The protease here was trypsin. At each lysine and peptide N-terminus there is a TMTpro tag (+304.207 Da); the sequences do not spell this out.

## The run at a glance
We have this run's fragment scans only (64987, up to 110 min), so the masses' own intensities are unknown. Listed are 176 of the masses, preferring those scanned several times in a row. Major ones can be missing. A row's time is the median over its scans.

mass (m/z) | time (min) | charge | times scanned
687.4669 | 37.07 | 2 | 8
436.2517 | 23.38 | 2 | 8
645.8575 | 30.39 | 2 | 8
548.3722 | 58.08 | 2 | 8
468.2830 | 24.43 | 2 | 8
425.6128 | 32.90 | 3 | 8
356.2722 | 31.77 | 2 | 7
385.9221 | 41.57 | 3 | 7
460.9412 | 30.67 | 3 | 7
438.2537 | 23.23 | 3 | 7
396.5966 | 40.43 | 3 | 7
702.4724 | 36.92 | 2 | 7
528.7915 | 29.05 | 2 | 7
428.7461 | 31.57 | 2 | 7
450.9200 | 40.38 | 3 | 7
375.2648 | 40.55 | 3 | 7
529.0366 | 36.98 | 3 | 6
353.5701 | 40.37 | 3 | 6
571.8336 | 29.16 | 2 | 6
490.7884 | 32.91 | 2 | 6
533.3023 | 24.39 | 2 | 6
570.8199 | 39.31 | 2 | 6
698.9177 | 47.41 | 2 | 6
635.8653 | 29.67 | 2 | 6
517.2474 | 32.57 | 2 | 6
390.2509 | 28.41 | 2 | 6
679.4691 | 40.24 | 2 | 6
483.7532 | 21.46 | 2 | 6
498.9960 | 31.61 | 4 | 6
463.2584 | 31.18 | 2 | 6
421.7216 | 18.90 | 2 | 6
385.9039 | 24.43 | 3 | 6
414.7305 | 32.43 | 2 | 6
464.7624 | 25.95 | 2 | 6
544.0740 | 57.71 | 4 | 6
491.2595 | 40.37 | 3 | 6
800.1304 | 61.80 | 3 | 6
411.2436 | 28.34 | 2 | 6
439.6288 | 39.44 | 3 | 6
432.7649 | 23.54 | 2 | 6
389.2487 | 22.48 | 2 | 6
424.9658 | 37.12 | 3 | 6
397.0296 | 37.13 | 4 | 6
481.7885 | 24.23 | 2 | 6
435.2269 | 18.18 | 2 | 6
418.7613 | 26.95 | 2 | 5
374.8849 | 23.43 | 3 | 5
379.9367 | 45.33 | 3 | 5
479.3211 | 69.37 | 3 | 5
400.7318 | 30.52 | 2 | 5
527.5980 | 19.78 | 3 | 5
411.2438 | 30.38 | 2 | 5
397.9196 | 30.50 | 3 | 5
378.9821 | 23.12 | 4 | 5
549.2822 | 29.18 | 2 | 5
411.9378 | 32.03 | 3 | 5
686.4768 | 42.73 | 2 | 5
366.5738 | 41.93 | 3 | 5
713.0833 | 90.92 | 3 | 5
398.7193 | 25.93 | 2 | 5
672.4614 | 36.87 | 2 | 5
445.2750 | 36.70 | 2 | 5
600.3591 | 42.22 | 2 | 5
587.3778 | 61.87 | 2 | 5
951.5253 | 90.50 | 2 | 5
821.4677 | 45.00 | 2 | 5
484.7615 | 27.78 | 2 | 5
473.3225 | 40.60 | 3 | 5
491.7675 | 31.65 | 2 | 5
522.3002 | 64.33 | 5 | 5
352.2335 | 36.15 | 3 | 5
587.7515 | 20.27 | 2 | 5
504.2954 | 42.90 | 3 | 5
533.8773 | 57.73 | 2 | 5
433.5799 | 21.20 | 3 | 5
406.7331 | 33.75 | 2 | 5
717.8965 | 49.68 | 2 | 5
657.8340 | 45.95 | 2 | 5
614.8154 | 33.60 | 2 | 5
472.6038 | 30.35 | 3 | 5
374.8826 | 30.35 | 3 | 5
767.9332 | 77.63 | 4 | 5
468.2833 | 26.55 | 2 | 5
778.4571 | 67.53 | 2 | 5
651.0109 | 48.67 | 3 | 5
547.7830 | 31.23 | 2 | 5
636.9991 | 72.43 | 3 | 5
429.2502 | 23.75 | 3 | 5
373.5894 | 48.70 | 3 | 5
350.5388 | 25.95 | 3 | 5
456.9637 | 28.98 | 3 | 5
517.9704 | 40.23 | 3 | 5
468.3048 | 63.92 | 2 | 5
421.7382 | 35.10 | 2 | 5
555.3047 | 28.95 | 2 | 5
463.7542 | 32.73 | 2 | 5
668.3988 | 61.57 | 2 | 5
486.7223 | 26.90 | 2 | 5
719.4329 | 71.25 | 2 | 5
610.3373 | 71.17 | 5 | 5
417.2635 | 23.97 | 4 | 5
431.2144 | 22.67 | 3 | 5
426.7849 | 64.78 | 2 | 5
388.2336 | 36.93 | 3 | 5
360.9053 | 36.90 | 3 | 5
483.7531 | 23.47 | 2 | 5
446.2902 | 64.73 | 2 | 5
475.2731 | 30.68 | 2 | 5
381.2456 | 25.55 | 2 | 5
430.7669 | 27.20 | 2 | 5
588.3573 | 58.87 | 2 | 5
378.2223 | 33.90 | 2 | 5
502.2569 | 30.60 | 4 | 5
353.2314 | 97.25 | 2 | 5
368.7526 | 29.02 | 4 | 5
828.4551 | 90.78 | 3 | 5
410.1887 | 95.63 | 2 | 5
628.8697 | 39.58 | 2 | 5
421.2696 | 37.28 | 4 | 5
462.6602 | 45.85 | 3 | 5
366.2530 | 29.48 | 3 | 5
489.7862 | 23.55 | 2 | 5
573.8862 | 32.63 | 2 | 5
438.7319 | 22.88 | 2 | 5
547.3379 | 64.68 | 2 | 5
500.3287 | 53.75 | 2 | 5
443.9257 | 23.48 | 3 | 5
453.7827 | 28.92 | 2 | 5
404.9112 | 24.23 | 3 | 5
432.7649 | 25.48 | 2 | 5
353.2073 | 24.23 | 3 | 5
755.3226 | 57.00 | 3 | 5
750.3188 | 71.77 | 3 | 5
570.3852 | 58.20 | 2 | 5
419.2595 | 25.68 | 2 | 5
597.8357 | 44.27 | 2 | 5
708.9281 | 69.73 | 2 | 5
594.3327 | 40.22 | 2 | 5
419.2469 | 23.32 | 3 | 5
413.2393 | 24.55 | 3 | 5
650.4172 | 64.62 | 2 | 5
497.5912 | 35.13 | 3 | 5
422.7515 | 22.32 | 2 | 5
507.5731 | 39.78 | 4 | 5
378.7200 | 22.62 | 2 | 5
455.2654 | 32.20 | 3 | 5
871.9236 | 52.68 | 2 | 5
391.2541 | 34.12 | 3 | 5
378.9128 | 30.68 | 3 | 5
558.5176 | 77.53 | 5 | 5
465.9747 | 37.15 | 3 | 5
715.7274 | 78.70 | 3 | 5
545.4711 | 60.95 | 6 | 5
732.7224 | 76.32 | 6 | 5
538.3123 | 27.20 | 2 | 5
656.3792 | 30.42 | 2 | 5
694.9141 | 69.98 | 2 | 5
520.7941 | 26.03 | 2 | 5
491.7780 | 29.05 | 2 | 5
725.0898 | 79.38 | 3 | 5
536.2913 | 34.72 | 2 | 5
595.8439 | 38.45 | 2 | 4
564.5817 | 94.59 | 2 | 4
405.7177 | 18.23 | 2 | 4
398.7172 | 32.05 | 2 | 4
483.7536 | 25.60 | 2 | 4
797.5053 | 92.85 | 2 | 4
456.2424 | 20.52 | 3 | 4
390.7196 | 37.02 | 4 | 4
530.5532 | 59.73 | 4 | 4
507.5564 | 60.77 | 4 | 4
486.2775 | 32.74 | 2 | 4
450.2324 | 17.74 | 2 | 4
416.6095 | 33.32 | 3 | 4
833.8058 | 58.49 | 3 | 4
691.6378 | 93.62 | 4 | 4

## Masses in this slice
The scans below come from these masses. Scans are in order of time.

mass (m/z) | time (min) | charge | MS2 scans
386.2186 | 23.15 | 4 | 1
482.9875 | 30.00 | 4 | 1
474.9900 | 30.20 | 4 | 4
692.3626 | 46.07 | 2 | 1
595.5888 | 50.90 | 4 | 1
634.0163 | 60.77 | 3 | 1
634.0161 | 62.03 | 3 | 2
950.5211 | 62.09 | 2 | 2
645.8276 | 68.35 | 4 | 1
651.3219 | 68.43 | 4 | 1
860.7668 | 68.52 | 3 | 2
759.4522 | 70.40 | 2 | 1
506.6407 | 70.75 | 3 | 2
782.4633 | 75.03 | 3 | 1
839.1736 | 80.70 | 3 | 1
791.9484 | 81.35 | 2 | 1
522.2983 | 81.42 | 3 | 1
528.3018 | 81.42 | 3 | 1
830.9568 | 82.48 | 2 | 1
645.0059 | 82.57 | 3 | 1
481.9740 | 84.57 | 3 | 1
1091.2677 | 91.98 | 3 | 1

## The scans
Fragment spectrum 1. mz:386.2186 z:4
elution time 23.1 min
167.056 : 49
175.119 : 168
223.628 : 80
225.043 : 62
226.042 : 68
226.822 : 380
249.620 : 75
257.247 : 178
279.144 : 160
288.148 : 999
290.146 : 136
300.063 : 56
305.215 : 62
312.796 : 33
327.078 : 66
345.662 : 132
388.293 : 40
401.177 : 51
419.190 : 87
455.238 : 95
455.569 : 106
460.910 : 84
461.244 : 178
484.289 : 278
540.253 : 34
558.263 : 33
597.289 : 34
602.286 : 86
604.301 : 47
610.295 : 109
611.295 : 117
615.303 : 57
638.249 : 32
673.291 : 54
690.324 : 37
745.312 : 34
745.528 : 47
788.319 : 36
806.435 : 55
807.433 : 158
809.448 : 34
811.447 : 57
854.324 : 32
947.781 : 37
Fragment assignments: 175.12 (y1 +R); 290.15 (y2 +D); 223.63 (y3^2+ +R); 288.15 (y4^2+ +E); 690.32 (y5 +D); 345.66 (y5^2+); 484.29 (b3^2+ +KDD); 558.26 (y4-NH3); 279.14 (y4-H2O^2+); 673.29 (y5-NH3); 788.32 (y6-NH3); 401.18 (int DER); 305.22 (tag ion)
Hits: {"KDDERDR": "very strong, 99%"}

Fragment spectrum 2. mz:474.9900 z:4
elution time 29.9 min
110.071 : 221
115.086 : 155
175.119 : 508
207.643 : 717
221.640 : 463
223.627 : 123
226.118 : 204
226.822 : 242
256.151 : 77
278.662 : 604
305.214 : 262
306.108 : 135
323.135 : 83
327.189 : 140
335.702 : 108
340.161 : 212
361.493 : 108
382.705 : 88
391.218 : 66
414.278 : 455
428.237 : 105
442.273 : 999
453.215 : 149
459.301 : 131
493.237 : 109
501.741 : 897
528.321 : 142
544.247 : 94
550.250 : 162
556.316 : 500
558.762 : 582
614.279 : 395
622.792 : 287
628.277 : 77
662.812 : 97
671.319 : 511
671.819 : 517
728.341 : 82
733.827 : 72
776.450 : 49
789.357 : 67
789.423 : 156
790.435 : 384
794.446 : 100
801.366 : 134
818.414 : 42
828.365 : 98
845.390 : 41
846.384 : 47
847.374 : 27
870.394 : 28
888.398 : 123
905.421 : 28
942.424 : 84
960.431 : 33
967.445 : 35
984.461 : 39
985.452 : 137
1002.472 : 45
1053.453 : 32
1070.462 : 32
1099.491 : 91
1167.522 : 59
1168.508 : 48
Fragment assignments: 175.12 (y1 +R); 223.63 (y3^2+ +RD); 905.42 (y7); 453.22 (y7^2+); 1002.47 (y8 +P); 501.74 (y8^2+); 558.76 (y9^2+ +N); 622.79 (y10^2+ +Q); 671.32 (y11^2+ +P); 728.34 (y12^2+ +N); 442.27 (b1 +H); 221.64 (b1^2+); 556.32 (b2 +N); 278.66 (b2^2+); 327.19 (b3^2+ +P); 391.22 (b4^2+ +Q); 428.24 (y3-H2O); 544.25 (y4-NH3); 801.37 (y6-NH3); 888.40 (y7-NH3); 984.46 (y8-H2O); 985.45 (y8-NH3); 1099.49 (y9-NH3); 550.25 (y9-NH3^2+); 614.28 (y10-NH3^2+); 382.71 (b4-NH3^2+); 414.28 (a1); 528.32 (a2); 226.12 (int PQ); 340.16 (int NPQ); 110.07 (imm H); 305.21 (tag ion); 671.82 (y11^2+ 13C)
Hits: {"HNPQNPSWADRDR": "very strong, 99%"}

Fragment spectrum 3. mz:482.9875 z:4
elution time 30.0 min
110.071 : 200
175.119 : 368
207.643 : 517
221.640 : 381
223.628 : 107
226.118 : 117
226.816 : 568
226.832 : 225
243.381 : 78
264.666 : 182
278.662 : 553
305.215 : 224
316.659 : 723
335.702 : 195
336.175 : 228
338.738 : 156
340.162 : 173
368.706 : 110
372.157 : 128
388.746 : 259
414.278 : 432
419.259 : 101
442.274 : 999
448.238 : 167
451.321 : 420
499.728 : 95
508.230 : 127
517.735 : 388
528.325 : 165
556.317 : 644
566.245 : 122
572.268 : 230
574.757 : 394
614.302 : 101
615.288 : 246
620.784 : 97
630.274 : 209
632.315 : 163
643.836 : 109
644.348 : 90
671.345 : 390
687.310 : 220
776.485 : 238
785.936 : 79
Against scan 2, this peptide measures about 31.99 Da heavier. Recurring here: that scan's b1, b1^2+, b2, b2^2+, y1 and y3^2+. Shifted by that mass, divided by the ion's charge: scan 2's y8^2+ to 517.74, y9^2+ to 574.76, y11^2+ to 687.31.
Fragment assignments: 175.12 (y1 +R); 223.63 (y3^2+ +RD); 632.32 (y5 +AD); 316.66 (y5^2+); 517.74 (y8^2+ +PSW[Dioxidation]); 574.76 (y9^2+ +N); 687.31 (y11^2+ +PQ); 442.27 (b1 +H); 221.64 (b1^2+); 556.32 (b2 +N); 278.66 (b2^2+); 448.24 (b5^2+ +PQN); 614.30 (y5-H2O); 615.29 (y5-NH3); 566.25 (y9-NH3^2+); 630.27 (y10-NH3^2+); 414.28 (a1); 528.33 (a2); 226.12 (int PQ); 340.16 (int NPQ); 110.07 (imm H); 305.22 (tag ion)
Hits: {"HNPQNPSW[Dioxidation]ADRDR": "strong, 85%"}

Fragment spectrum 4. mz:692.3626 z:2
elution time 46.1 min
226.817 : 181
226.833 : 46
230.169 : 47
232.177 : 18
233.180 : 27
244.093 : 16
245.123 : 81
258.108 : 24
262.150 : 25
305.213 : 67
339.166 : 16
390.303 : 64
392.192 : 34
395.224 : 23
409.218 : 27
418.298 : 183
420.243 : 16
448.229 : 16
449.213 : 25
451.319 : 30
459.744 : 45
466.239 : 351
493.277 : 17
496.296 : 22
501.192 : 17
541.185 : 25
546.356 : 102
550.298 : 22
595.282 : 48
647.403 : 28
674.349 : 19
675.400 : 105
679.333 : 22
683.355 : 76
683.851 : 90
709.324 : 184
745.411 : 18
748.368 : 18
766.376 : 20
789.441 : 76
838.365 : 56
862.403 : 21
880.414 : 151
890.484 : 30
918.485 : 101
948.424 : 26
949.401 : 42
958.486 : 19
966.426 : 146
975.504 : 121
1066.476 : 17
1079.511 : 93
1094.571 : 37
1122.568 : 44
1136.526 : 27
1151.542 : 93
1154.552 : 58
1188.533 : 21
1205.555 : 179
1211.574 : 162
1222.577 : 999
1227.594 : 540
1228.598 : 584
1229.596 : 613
Fragment assignments: 262.15 (y2 +SR); 409.22 (y3 +F); 466.24 (y4 +G); 595.28 (y5 +E); 709.32 (y6 +N); 838.37 (y7 +E); 966.43 (y8 +Q); 418.30 (b1 +L); 546.36 (b2 +Q); 675.40 (b3 +E); 789.44 (b4 +N); 918.49 (b5 +E); 975.50 (b6 +G); 1122.57 (b7 +F); 245.12 (y2-NH3); 392.19 (y3-NH3); 448.23 (y4-H2O); 449.21 (y4-NH3); 949.40 (y8-NH3); 958.49 (b6-NH3); 390.30 (a1); 647.40 (a3); 890.48 (a5); 1094.57 (a7); 683.36 (parent-H2O^2+); 683.85 (parent-NH3^2+); 501.19 (int QENE); 305.21 (tag ion)
Hits: {"LQENEGFSR": "very strong, 99%"}

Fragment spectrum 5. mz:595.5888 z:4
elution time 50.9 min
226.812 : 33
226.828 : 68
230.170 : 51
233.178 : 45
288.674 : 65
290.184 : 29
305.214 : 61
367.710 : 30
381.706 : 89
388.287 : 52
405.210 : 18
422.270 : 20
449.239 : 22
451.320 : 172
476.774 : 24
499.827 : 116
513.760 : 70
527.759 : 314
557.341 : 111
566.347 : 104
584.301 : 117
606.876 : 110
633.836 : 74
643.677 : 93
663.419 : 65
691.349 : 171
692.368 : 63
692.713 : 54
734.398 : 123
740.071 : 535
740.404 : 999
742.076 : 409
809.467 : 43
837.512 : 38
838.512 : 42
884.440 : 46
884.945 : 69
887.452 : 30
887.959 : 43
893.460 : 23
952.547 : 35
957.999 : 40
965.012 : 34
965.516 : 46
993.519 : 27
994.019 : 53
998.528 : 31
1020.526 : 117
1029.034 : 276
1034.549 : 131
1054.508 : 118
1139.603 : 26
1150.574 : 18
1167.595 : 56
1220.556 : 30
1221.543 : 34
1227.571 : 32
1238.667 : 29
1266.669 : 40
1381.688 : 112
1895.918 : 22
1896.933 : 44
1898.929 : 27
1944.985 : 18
Fragment assignments: 451.32 (y1 +K); 566.35 (y2 +D); 499.83 (y3^2+ +K); 557.34 (y4^2+ +D); 606.88 (y5^2+ +V); 663.42 (y6^2+ +I); 809.47 (y8^2+ +YE); 288.67 (b2^2+ +RD); 381.71 (b4^2+ +GE); 1054.51 (b6 +YE); 527.76 (b6^2+); 1167.60 (b7 +I); 584.30 (b7^2+); 1266.67 (b8 +V); 633.84 (b8^2+); 1381.69 (b9 +D); 691.35 (b9^2+); 965.01 (b11^2+ +KD); 643.68 (b11^3+); 1150.57 (b7-NH3); 1139.60 (a7); 1238.67 (a8); 305.21 (tag ion); 965.52 (b11^2+ 13C)
Hits: {"RDGEYEIVDKDK": "very strong, 99%"}

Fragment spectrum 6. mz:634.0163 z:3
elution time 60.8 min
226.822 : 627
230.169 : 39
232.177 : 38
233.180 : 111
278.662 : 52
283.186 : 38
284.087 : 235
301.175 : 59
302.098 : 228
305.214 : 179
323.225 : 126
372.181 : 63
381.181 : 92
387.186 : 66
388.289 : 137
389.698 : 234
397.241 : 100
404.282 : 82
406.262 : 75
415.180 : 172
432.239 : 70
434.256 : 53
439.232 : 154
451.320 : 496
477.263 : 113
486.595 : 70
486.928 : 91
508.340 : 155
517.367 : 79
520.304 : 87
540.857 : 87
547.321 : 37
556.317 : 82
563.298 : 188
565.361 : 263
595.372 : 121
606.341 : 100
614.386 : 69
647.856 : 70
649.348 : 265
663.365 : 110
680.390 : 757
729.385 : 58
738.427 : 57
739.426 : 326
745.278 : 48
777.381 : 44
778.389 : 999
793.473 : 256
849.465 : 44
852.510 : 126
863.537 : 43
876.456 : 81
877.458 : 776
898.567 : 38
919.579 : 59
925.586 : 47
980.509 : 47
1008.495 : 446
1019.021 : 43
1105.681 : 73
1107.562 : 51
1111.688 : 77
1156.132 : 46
Fragment assignments: 451.32 (y1 +K); 565.36 (y2 +N); 283.19 (y2^2+); 680.39 (y3 +D); 793.47 (y4 +I); 397.24 (y4^2+); 406.26 (b1 +T); 520.30 (b2 +N); 649.35 (b3 +E); 778.39 (b4 +E); 877.46 (b5 +V); 1008.50 (b6 +M); 1107.56 (b7 +V); 663.37 (y3-NH3); 849.47 (a5); 980.51 (a6); 305.21 (tag ion)
Hits: {"TNEEVMVIDNK": "very strong, 99%"}

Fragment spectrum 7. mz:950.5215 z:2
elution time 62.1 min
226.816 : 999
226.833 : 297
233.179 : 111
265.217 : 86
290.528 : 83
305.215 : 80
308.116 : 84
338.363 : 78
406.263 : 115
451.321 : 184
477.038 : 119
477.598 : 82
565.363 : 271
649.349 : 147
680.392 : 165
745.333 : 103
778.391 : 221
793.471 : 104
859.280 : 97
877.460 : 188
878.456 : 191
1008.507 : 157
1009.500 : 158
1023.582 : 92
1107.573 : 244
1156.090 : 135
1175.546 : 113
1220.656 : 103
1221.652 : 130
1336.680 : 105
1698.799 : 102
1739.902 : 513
Same neutral mass as scan 6, at another charge. Shared peaks include scan 6's b4, b5, b6, b7, y1, y2, y3 and y4.
Fragment assignments: 451.32 (y1 +K); 565.36 (y2 +N); 680.39 (y3 +D); 793.47 (y4 +I); 1023.58 (y6 +MV); 406.26 (b1 +T); 649.35 (b3 +NE); 778.39 (b4 +E); 877.46 (b5 +V); 1008.51 (b6 +M); 1107.57 (b7 +V); 1220.66 (b8 +I); 305.22 (tag ion); 878.46 (b5 13C); 1221.65 (b8 13C)
Hits: {"TNEEVMVIDNK": "very strong, 99%"}

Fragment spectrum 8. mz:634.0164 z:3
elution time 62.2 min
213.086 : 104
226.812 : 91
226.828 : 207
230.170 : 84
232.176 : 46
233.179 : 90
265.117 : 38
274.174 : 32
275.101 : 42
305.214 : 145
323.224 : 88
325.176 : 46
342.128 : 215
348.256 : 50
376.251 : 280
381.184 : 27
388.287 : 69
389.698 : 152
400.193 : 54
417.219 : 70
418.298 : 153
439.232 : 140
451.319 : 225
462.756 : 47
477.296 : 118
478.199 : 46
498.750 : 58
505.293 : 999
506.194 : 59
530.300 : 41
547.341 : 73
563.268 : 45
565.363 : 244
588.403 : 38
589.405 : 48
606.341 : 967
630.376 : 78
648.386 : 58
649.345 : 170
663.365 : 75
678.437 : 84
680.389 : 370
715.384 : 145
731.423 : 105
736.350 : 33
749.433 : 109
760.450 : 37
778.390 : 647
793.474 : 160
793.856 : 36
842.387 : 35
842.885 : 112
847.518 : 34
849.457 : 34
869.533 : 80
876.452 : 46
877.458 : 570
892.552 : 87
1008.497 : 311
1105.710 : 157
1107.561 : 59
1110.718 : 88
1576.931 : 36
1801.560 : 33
The same precursor as scan 6. Recurring here: that scan's b4, b5, b6, b7, y1, y2, y3 and y4.
Fragment assignments: 451.32 (y1 +K); 565.36 (y2 +N); 680.39 (y3 +D); 793.47 (y4 +I); 649.35 (b3 +TNE); 778.39 (b4 +E); 877.46 (b5 +V); 1008.50 (b6 +M); 1107.56 (b7 +V); 663.37 (y3-NH3); 849.46 (a5); 305.21 (tag ion)
Hits: {"TNEEVMVIDNK": "very strong, 99%"}

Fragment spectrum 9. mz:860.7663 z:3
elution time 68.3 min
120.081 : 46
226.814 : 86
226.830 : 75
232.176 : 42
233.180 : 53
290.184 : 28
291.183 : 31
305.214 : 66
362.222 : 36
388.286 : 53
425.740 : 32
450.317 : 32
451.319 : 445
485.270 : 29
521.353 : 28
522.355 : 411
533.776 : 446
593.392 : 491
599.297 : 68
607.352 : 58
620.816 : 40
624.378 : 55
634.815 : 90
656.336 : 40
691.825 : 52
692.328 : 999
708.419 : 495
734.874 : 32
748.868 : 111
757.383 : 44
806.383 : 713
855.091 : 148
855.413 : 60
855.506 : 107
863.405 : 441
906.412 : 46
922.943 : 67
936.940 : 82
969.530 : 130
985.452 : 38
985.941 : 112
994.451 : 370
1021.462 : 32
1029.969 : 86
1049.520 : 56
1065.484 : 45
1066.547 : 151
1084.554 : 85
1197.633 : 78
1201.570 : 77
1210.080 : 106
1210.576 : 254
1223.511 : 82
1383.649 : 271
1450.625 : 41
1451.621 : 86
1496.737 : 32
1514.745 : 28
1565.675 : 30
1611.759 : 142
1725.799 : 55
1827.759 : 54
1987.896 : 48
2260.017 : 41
Fragment assignments: 451.32 (y1 +K); 522.36 (y2 +A); 593.39 (y3 +A); 708.42 (y4 +D); 969.53 (y6 +NF); 485.27 (y6^2+); 1084.55 (y7 +D); 1197.63 (y8 +L); 1514.75 (y11 +MAD); 624.38 (b2 +YR); 425.74 (b4^2+ +PE); 1066.55 (b6 +TD); 533.78 (b6^2+); 599.30 (b7^2+ +M); 634.82 (b8^2+ +A); 1383.65 (b9 +D); 692.33 (b9^2+); 1496.74 (b10 +L); 748.87 (b10^2+); 1611.76 (b11 +D); 806.38 (b11^2+); 1725.80 (b12 +N); 863.41 (b12^2+); 936.94 (b13^2+ +F); 1987.90 (b14 +D); 994.45 (b14^2+); 1029.97 (b15^2+ +A); 1065.48 (b16^2+ +A); 607.35 (b2-NH3); 1049.52 (b6-NH3); 985.45 (b14-H2O^2+); 985.94 (b14-NH3^2+); 1021.46 (b15-NH3^2+); 855.09 (parent-NH3^3+); 120.08 (imm F); 305.21 (tag ion)
Hits: {"YRPETDMADLDNFDAAK": "very strong, 99%"}

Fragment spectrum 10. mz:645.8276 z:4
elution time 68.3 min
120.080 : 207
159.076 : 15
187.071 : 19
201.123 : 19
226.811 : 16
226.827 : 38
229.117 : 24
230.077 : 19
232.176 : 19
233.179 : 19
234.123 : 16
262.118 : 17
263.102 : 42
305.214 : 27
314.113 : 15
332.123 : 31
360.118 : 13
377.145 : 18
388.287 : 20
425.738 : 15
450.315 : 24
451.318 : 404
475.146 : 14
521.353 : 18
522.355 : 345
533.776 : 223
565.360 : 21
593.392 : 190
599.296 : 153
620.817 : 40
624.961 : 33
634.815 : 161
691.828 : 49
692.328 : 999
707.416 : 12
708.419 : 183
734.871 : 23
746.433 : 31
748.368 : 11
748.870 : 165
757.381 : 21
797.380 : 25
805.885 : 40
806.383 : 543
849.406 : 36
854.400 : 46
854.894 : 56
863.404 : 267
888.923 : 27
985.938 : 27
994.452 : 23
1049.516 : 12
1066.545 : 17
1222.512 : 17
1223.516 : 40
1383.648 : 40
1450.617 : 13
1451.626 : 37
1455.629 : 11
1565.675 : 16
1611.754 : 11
The same neutral mass as scan 9, in a different charge state and at about the same time. Recurring here: scan 9's b11, b11^2+, b12^2+, b14^2+, y1, y2, y3 and y4.
Fragment assignments: 451.32 (y1 +K); 522.36 (y2 +A); 593.39 (y3 +A); 708.42 (y4 +D); 425.74 (b4^2+); 1066.55 (b6 +TD); 533.78 (b6^2+); 599.30 (b7^2+ +M); 634.82 (b8^2+ +A); 1383.65 (b9 +D); 692.33 (b9^2+); 748.87 (b10^2+ +L); 1611.75 (b11 +D); 806.38 (b11^2+); 863.40 (b12^2+ +N); 994.45 (b14^2+ +FD); 1049.52 (b6-NH3); 797.38 (b11-H2O^2+); 854.40 (b12-H2O^2+); 854.89 (b12-NH3^2+); 985.94 (b14-NH3^2+); 159.08 (int AD-CO); 187.07 (int AD); 201.12 (int DL-CO); 229.12 (int DL); 230.08 (int DN); 234.12 (int NF-CO); 262.12 (int NF); 263.10 (int FD); 377.15 (int DNF); 120.08 (imm F); 305.21 (tag ion)
Hits: {"YRPETDMADLDNFDAAK": "very strong, 99%"}

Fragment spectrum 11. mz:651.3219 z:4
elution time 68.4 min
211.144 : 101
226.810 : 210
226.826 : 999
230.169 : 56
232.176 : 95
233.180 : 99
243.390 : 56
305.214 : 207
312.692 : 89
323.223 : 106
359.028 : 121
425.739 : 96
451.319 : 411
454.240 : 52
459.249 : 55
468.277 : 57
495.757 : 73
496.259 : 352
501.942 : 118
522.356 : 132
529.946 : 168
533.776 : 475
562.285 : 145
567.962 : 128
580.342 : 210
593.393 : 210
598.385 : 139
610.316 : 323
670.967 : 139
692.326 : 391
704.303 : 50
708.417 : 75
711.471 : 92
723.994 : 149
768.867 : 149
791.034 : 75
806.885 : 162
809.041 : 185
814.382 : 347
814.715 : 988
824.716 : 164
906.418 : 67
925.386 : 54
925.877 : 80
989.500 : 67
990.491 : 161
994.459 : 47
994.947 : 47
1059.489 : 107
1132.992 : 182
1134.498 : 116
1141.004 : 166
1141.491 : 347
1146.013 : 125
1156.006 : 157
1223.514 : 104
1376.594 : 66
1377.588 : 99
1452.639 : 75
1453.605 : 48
Against scan 10, this peptide measures about 21.98 Da heavier. Shared peaks include that scan's b4^2+, b6^2+, b9^2+, y1, y2 and y3.
Fragment assignments: 451.32 (y1 +K); 522.36 (y2 +A); 593.39 (y3 +A); 496.26 (y6^2+ +NFD[Cation:Na]); 610.32 (y8^2+ +LD); 768.87 (y11^2+ +MAD); 468.28 (b1 +Y); 312.69 (b2^2+ +R); 425.74 (b4^2+ +PE); 533.78 (b6^2+ +TD); 692.33 (b9^2+ +MAD); 1059.49 (y16-NH3^2+); 305.21 (tag ion)
Hits: {"YRPETDMADLDNFDAAK with a sodium ion in place of a proton (+21.982 Da) (unlocalised)": "strong, 90%"}

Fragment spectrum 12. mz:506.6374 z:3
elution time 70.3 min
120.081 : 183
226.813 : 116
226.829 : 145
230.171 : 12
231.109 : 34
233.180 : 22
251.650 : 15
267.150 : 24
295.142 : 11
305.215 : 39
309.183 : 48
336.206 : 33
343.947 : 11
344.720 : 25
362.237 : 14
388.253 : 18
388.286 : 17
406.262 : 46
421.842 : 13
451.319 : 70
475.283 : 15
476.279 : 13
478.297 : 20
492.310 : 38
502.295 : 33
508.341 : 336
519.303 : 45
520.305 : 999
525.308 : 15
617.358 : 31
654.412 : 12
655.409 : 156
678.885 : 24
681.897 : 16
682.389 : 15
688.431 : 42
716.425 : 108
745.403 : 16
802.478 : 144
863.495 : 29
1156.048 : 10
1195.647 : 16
Fragment assignments: 451.32 (y1 +K); 508.34 (y2 +G); 655.41 (y3 +F); 802.48 (y4 +F); 406.26 (b1 +T); 520.31 (b2 +N); 617.36 (b3 +P); 716.43 (b4 +V); 863.50 (b5 +F); 502.30 (b2-H2O); 492.31 (a2); 688.43 (a4); 267.15 (int FF-CO); 295.14 (int FF); 120.08 (imm F); 305.22 (tag ion)
Hits: {"TNPVFFGK": "very strong, 99%"}

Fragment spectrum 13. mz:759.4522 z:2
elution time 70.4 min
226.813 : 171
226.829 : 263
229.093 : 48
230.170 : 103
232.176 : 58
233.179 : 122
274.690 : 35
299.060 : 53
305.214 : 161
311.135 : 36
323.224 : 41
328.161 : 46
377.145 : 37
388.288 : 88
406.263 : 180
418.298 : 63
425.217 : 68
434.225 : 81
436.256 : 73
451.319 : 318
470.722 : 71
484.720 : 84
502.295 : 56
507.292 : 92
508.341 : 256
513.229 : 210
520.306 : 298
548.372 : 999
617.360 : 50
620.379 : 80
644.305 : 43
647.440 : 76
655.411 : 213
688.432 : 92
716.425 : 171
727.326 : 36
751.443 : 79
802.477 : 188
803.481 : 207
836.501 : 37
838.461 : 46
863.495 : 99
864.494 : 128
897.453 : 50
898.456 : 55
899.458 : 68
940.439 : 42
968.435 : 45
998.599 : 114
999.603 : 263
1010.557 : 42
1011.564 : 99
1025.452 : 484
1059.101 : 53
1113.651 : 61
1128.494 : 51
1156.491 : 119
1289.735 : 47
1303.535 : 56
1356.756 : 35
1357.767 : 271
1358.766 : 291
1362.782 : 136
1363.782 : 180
Same neutral mass as scan 12, at another charge and at about the same time. The peaks in common include that scan's b2, b3, b4, b5, y1, y2, y3 and y4.
Fragment assignments: 451.32 (y1 +K); 508.34 (y2 +G); 655.41 (y3 +F); 802.48 (y4 +F); 998.60 (y6 +PV); 406.26 (b1 +T); 520.31 (b2 +N); 617.36 (b3 +P); 716.43 (b4 +V); 863.50 (b5 +F); 1010.56 (b6 +F); 502.30 (b2-H2O); 688.43 (a4); 305.21 (tag ion)
Hits: {"TNPVFFGK": "very strong, 99%"}

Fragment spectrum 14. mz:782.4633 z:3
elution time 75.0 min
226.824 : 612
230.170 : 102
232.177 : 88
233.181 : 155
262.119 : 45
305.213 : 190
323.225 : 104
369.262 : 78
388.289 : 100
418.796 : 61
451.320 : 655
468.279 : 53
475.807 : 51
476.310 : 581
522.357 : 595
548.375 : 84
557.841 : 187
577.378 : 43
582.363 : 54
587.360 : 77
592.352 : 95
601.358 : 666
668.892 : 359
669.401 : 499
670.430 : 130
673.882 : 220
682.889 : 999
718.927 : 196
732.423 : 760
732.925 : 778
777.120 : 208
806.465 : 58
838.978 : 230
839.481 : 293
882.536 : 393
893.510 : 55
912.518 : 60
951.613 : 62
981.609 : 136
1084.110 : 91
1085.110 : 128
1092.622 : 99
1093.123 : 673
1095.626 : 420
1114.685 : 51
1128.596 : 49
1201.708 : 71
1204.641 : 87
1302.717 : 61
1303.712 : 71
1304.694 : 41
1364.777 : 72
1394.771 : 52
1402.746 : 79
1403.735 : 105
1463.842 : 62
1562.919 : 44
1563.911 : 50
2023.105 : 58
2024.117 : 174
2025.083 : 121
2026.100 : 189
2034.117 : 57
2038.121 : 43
Fragment assignments: 451.32 (y1 +K); 522.36 (y2 +A); 882.54 (y5 +VNF); 981.61 (y6 +V); 1394.77 (y9 +YSY); 369.26 (b1^2+ +K); 418.80 (b2^2+ +V); 951.61 (b3 +D); 476.31 (b3^2+); 1114.69 (b4 +Y); 557.84 (b4^2+); 1201.71 (b5 +S); 601.36 (b5^2+); 1364.78 (b6 +Y); 682.89 (b6^2+); 1463.84 (b7 +V); 732.42 (b7^2+); 1562.92 (b8 +V); 838.98 (b9^2+ +N); 912.52 (b10^2+ +F); 592.35 (b5-H2O^2+); 673.88 (b6-H2O^2+); 262.12 (int NF); 305.21 (tag ion); 732.93 (b7^2+ 13C); 839.48 (b9^2+ 13C); 1563.91 (b8 13C)
Hits: {"KVDYSYVVNFAK": "very strong, 99%"}

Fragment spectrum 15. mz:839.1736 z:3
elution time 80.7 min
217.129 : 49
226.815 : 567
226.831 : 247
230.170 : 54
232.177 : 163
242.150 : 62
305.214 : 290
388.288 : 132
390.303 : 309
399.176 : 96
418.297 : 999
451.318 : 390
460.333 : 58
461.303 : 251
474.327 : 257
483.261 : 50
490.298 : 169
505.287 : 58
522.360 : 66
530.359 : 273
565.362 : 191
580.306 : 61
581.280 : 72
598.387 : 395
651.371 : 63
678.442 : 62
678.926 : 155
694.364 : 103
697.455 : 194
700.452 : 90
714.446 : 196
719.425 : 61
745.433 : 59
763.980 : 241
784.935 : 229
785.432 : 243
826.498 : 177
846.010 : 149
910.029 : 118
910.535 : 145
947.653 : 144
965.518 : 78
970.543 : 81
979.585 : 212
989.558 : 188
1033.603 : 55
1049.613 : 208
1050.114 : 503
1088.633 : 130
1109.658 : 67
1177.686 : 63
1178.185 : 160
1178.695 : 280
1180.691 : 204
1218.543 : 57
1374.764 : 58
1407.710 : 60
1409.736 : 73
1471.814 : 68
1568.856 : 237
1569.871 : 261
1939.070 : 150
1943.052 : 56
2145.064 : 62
Fragment assignments: 451.32 (y1 +K); 598.39 (y2 +F); 697.46 (y3 +V); 826.50 (y4 +E); 989.56 (y5 +Y); 1088.63 (y6 +V); 1374.76 (y9 +SQA); 1471.81 (y10 +P); 1568.86 (y11 +P); 784.94 (y11^2+); 1049.61 (y13^2+ +PK); 418.30 (b1 +I); 947.65 (b3 +PK); 474.33 (b3^2+); 678.93 (b7^2+); 714.45 (b8^2+ +A); 763.98 (b9^2+ +V); 910.03 (b11^2+ +YE); 390.30 (a1); 530.36 (int PK); 580.31 (int PPSQAV); 305.21 (tag ion); 785.43 (y11^2+ 13C); 910.54 (b11^2+ 13C); 1050.11 (y13^2+ 13C); 1569.87 (y11 13C)
Hits: {"IPKPPSQAVYEVFK": "very strong, 99%"}

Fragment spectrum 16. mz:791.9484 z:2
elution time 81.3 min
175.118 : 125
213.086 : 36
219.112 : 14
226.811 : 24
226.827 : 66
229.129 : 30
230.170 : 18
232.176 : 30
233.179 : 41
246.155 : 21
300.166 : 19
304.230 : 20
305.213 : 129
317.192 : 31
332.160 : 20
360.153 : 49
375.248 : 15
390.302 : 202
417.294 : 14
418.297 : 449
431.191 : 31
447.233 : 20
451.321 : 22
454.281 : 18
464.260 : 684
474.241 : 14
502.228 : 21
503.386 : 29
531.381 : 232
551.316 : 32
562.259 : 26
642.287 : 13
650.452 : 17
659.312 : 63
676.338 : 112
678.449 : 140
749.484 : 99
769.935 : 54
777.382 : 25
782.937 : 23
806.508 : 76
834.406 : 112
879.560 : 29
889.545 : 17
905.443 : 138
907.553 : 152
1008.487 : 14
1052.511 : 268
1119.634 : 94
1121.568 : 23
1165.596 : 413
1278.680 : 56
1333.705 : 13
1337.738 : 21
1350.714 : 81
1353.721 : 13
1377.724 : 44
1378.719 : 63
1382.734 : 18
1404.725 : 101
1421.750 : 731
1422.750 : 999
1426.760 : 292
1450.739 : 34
Fragment assignments: 175.12 (y1 +R); 246.16 (y2 +A); 317.19 (y3 +A); 464.26 (y4 +F); 676.34 (y6 +PD); 777.38 (y7 +T); 834.41 (y8 +G); 905.44 (y9 +A); 1052.51 (y10 +F); 1165.60 (y11 +I); 418.30 (b1 +I); 531.38 (b2 +I); 678.45 (b3 +F); 749.48 (b4 +A); 806.51 (b5 +G); 907.55 (b6 +T); 1119.63 (b8 +PD); 1337.74 (b10 +FA); 229.13 (y2-NH3); 300.17 (y3-NH3); 447.23 (y4-NH3); 562.26 (y5-NH3); 659.31 (y6-NH3); 889.55 (b6-H2O); 390.30 (a1); 503.39 (a2); 650.45 (a3); 879.56 (a6); 782.94 (parent-H2O^2+); 213.09 (int PD); 219.11 (int FA); 360.15 (int PDF); 431.19 (int PDFA); 502.23 (int PDFAA); 305.21 (tag ion)
Hits: {"IIFAGTPDFAAR": "very strong, 99%"}

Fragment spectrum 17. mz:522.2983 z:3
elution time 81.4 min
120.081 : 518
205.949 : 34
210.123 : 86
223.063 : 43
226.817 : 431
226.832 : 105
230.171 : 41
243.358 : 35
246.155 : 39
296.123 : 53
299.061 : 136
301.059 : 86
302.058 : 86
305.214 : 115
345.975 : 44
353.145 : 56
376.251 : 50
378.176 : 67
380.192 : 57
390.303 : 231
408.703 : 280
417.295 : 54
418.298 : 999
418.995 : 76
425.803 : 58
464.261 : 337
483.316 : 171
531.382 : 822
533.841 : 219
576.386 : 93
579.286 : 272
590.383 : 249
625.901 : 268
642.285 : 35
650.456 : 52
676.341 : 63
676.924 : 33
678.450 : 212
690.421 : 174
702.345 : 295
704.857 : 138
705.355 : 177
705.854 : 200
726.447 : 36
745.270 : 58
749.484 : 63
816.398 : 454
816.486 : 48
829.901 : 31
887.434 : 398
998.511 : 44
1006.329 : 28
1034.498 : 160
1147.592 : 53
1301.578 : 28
Relative to scan 16, the neutral mass is about 18.01 Da lighter. The peaks in common include scan 16's b1, b2, b3, b4, y2, y4 and y6. Shifted by that mass: scan 16's y8 to 816.40, y9 to 887.43, y10 to 1034.50, y11 to 1147.59.
Fragment assignments: 246.16 (y2 +AR); 464.26 (y4 +FA); 579.29 (y5 +D); 676.34 (y6 +P); 380.19 (y7^2+ +T[Dehydrated]); 816.40 (y8 +G); 408.70 (y8^2+); 887.43 (y9 +A); 1034.50 (y10 +F); 1147.59 (y11 +I); 418.30 (b1 +I); 531.38 (b2 +I); 678.45 (b3 +F); 749.48 (b4 +A); 390.30 (a1); 650.46 (a3); 296.12 (int T[Dehydrated]PD); 353.15 (int GT[Dehydrated]PD); 120.08 (imm F); 305.21 (tag ion)
Hits: {"IIFAGT[Dehydrated]PDFAAR": "strong, 90%"}

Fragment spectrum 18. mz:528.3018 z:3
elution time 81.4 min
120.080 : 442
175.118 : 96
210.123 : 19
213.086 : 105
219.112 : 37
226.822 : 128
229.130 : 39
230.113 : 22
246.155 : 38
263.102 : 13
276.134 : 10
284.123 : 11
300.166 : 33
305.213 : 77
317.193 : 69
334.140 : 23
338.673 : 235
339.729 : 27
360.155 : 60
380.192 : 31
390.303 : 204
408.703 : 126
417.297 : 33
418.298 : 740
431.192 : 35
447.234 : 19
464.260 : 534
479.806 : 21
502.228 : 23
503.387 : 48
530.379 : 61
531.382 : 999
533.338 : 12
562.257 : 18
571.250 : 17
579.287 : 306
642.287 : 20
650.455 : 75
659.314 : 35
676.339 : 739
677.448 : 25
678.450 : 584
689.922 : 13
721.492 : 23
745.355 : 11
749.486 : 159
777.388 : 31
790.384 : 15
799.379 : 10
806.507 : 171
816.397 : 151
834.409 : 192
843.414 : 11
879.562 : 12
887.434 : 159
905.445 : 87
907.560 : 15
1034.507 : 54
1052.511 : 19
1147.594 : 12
Same neutral mass as scan 16, at another charge and at about the same time. Recurring here: scan 16's y2, y3, y4, y6, y7, y8, y9 and y10.
Fragment assignments: 175.12 (y1 +R); 246.16 (y2 +A); 317.19 (y3 +A); 464.26 (y4 +F); 579.29 (y5 +D); 676.34 (y6 +P); 338.67 (y6^2+); 777.39 (y7 +T); 834.41 (y8 +G); 905.45 (y9 +A); 1052.51 (y10 +F); 418.30 (b1 +I); 531.38 (b2 +I); 678.45 (b3 +F); 749.49 (b4 +A); 806.51 (b5 +G); 907.56 (b6 +T); 229.13 (y2-NH3); 300.17 (y3-NH3); 447.23 (y4-NH3); 562.26 (y5-NH3); 659.31 (y6-NH3); 380.19 (y7-H2O^2+); 816.40 (y8-H2O); 408.70 (y8-H2O^2+); 887.43 (y9-H2O); 1034.51 (y10-H2O); 1147.59 (y11-H2O); 390.30 (a1); 503.39 (a2); 650.46 (a3); 721.49 (a4); 879.56 (a6); 213.09 (int PD); 219.11 (int FA); 230.11 (int AGT); 263.10 (int DF); 276.13 (int FAG); 334.14 (int DFA); 360.16 (int PDF); 431.19 (int PDFA); 502.23 (int PDFAA); 120.08 (imm F); 305.21 (tag ion)
Hits: {"IIFAGTPDFAAR": "very strong, 99%"}

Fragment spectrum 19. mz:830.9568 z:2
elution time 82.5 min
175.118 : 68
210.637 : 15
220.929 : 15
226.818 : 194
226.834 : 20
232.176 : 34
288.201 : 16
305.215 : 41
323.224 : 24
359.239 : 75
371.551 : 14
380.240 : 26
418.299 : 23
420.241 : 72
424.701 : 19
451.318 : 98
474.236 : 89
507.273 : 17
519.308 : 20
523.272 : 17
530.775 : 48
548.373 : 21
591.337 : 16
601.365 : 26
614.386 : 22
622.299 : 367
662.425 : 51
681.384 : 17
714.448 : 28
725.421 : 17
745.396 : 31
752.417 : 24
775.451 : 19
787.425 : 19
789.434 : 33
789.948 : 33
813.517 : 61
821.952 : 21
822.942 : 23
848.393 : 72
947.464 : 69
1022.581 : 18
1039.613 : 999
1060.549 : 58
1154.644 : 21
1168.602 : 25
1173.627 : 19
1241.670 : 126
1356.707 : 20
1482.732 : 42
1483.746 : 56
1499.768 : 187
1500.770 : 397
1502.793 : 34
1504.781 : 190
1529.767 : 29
Fragment assignments: 175.12 (y1 +R); 288.20 (y2 +I); 359.24 (y3 +A); 601.37 (y5 +LE); 714.45 (y6 +L); 813.52 (y7 +V); 1039.61 (y9 +PE); 1154.64 (y10 +D); 1241.67 (y11 +S); 420.24 (b1 +D); 507.27 (b2 +S); 622.30 (b3 +D); 848.39 (b5 +PE); 947.46 (b6 +V); 1060.55 (b7 +L); 1173.63 (b8 +L); 1022.58 (y9-NH3); 821.95 (parent-H2O^2+); 681.38 (int PEVLLE); 305.22 (tag ion)
Hits: {"DSDPEVLLEAIR": "very strong, 99%"}

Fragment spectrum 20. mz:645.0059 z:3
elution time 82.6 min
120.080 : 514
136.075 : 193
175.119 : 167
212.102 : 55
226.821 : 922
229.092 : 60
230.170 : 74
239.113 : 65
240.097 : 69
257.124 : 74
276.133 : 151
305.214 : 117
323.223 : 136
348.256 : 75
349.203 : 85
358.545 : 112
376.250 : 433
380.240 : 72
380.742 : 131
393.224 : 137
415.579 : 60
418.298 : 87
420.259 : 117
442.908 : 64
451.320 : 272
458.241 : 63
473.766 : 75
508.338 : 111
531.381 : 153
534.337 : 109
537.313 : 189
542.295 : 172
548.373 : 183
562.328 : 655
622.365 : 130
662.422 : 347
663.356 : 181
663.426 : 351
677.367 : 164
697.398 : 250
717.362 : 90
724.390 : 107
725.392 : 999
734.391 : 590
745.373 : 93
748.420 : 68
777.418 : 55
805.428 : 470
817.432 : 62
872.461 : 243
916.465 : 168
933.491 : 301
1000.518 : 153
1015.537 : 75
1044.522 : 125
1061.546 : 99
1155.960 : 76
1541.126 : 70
Fragment assignments: 175.12 (y1 +R); 393.22 (y3 +FA); 677.37 (y6 +NGI); 734.39 (y7 +G); 805.43 (y8 +A); 933.49 (y9 +Q); 1061.55 (y10 +Q); 376.25 (b1 +A); 562.33 (b2 +W); 725.39 (b3 +Y); 872.46 (b4 +F); 1000.52 (b5 +Q); 717.36 (y7-NH3); 916.47 (y9-NH3); 1044.52 (y10-NH3); 348.26 (a1); 534.34 (a2); 697.40 (a3); 229.09 (int GNG); 257.12 (int QQ); 276.13 (int FQ); 120.08 (imm F); 136.08 (imm Y); 305.21 (tag ion)
Hits: {"AWYFQQAGNGIFAR": "very strong, 99%"}

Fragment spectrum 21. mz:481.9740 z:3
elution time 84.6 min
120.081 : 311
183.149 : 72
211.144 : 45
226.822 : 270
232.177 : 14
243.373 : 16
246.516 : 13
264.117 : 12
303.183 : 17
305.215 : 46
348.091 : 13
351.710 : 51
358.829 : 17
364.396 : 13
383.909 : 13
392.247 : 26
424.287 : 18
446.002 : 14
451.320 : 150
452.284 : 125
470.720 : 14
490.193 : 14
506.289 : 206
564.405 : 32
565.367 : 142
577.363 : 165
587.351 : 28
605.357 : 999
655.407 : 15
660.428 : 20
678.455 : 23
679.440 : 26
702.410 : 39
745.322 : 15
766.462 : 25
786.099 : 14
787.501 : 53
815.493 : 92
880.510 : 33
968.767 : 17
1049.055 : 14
Fragment assignments: 451.32 (y1 +K); 564.41 (y2 +L); 679.44 (y3 +D); 766.46 (y4 +S); 452.28 (b1 +F); 565.37 (b2 +I); 678.46 (b3 +L); 880.51 (b5 +SD); 424.29 (a1); 120.08 (imm F); 305.22 (tag ion)
Hits: {"FILSDLK": "very strong, 99%"}

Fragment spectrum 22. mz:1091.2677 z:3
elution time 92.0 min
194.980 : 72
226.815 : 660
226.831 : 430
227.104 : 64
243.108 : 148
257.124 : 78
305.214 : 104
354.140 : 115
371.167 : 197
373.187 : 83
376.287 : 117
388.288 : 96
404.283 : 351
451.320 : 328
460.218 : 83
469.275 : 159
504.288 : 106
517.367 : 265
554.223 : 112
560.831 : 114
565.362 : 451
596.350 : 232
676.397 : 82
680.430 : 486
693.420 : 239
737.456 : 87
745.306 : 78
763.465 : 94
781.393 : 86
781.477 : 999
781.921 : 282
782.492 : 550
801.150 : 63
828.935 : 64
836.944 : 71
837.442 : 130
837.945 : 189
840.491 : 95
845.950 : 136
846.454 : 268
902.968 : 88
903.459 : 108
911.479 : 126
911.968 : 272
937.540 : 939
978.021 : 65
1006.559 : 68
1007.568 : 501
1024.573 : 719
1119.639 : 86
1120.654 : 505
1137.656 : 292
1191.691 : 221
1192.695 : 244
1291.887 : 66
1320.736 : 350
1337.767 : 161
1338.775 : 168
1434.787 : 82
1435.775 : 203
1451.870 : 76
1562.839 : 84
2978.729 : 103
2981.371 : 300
Fragment assignments: 451.32 (y1 +K); 565.36 (y2 +N); 693.42 (y3 +Q); 840.49 (y4 +F); 937.54 (y5 +P); 469.28 (y5^2+); 1024.57 (y6 +S); 1137.66 (y7 +L); 1337.77 (y9 +SL); 404.28 (b1 +V); 517.37 (b2 +L); 680.43 (b3 +Y); 781.48 (b4 +T); 1007.57 (b6 +PE); 1120.65 (b7 +I); 1191.69 (b8 +A); 1320.74 (b9 +E); 1434.79 (b10 +N); 1562.84 (b11 +Q); 676.40 (y3-NH3); 1006.56 (y6-H2O); 1119.64 (y7-H2O); 763.47 (b4-H2O); 376.29 (a1); 227.10 (int PE); 243.11 (int NQ); 257.12 (int QQ); 371.17 (int NQQ); 373.19 (int QMI); 460.22 (int QMIS); 305.21 (tag ion); 1192.70 (b8 13C); 1338.78 (y9 13C)
Hits: {"VLYTPEIAENQQMISLLSPFQNK": "very strong, 99%"}

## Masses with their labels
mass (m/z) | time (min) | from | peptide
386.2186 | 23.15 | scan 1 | KDDERDR
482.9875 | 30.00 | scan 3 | HNPQNPSW[Dioxidation]ADRDR
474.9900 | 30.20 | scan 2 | HNPQNPSWADRDR
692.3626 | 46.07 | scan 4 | LQENEGFSR
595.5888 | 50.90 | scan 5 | RDGEYEIVDKDK
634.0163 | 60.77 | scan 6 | TNEEVMVIDNK
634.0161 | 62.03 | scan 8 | TNEEVMVIDNK
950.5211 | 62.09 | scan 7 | TNEEVMVIDNK
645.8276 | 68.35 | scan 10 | YRPETDMADLDNFDAAK
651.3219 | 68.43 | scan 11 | YRPETDMADLDNFDAAK plus a sodium ion in place of a proton (+21.982 Da), site not determined
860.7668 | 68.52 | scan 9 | YRPETDMADLDNFDAAK
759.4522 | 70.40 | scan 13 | TNPVFFGK
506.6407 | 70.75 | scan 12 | TNPVFFGK
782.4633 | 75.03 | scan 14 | KVDYSYVVNFAK
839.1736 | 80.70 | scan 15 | IPKPPSQAVYEVFK
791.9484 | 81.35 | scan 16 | IIFAGTPDFAAR
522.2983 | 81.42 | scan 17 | IIFAGT[Dehydrated]PDFAAR
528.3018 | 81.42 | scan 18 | IIFAGTPDFAAR
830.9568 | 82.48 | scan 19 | DSDPEVLLEAIR
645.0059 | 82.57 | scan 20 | AWYFQQAGNGIFAR
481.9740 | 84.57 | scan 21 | FILSDLK
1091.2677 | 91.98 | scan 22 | VLYTPEIAENQQMISLLSPFQNK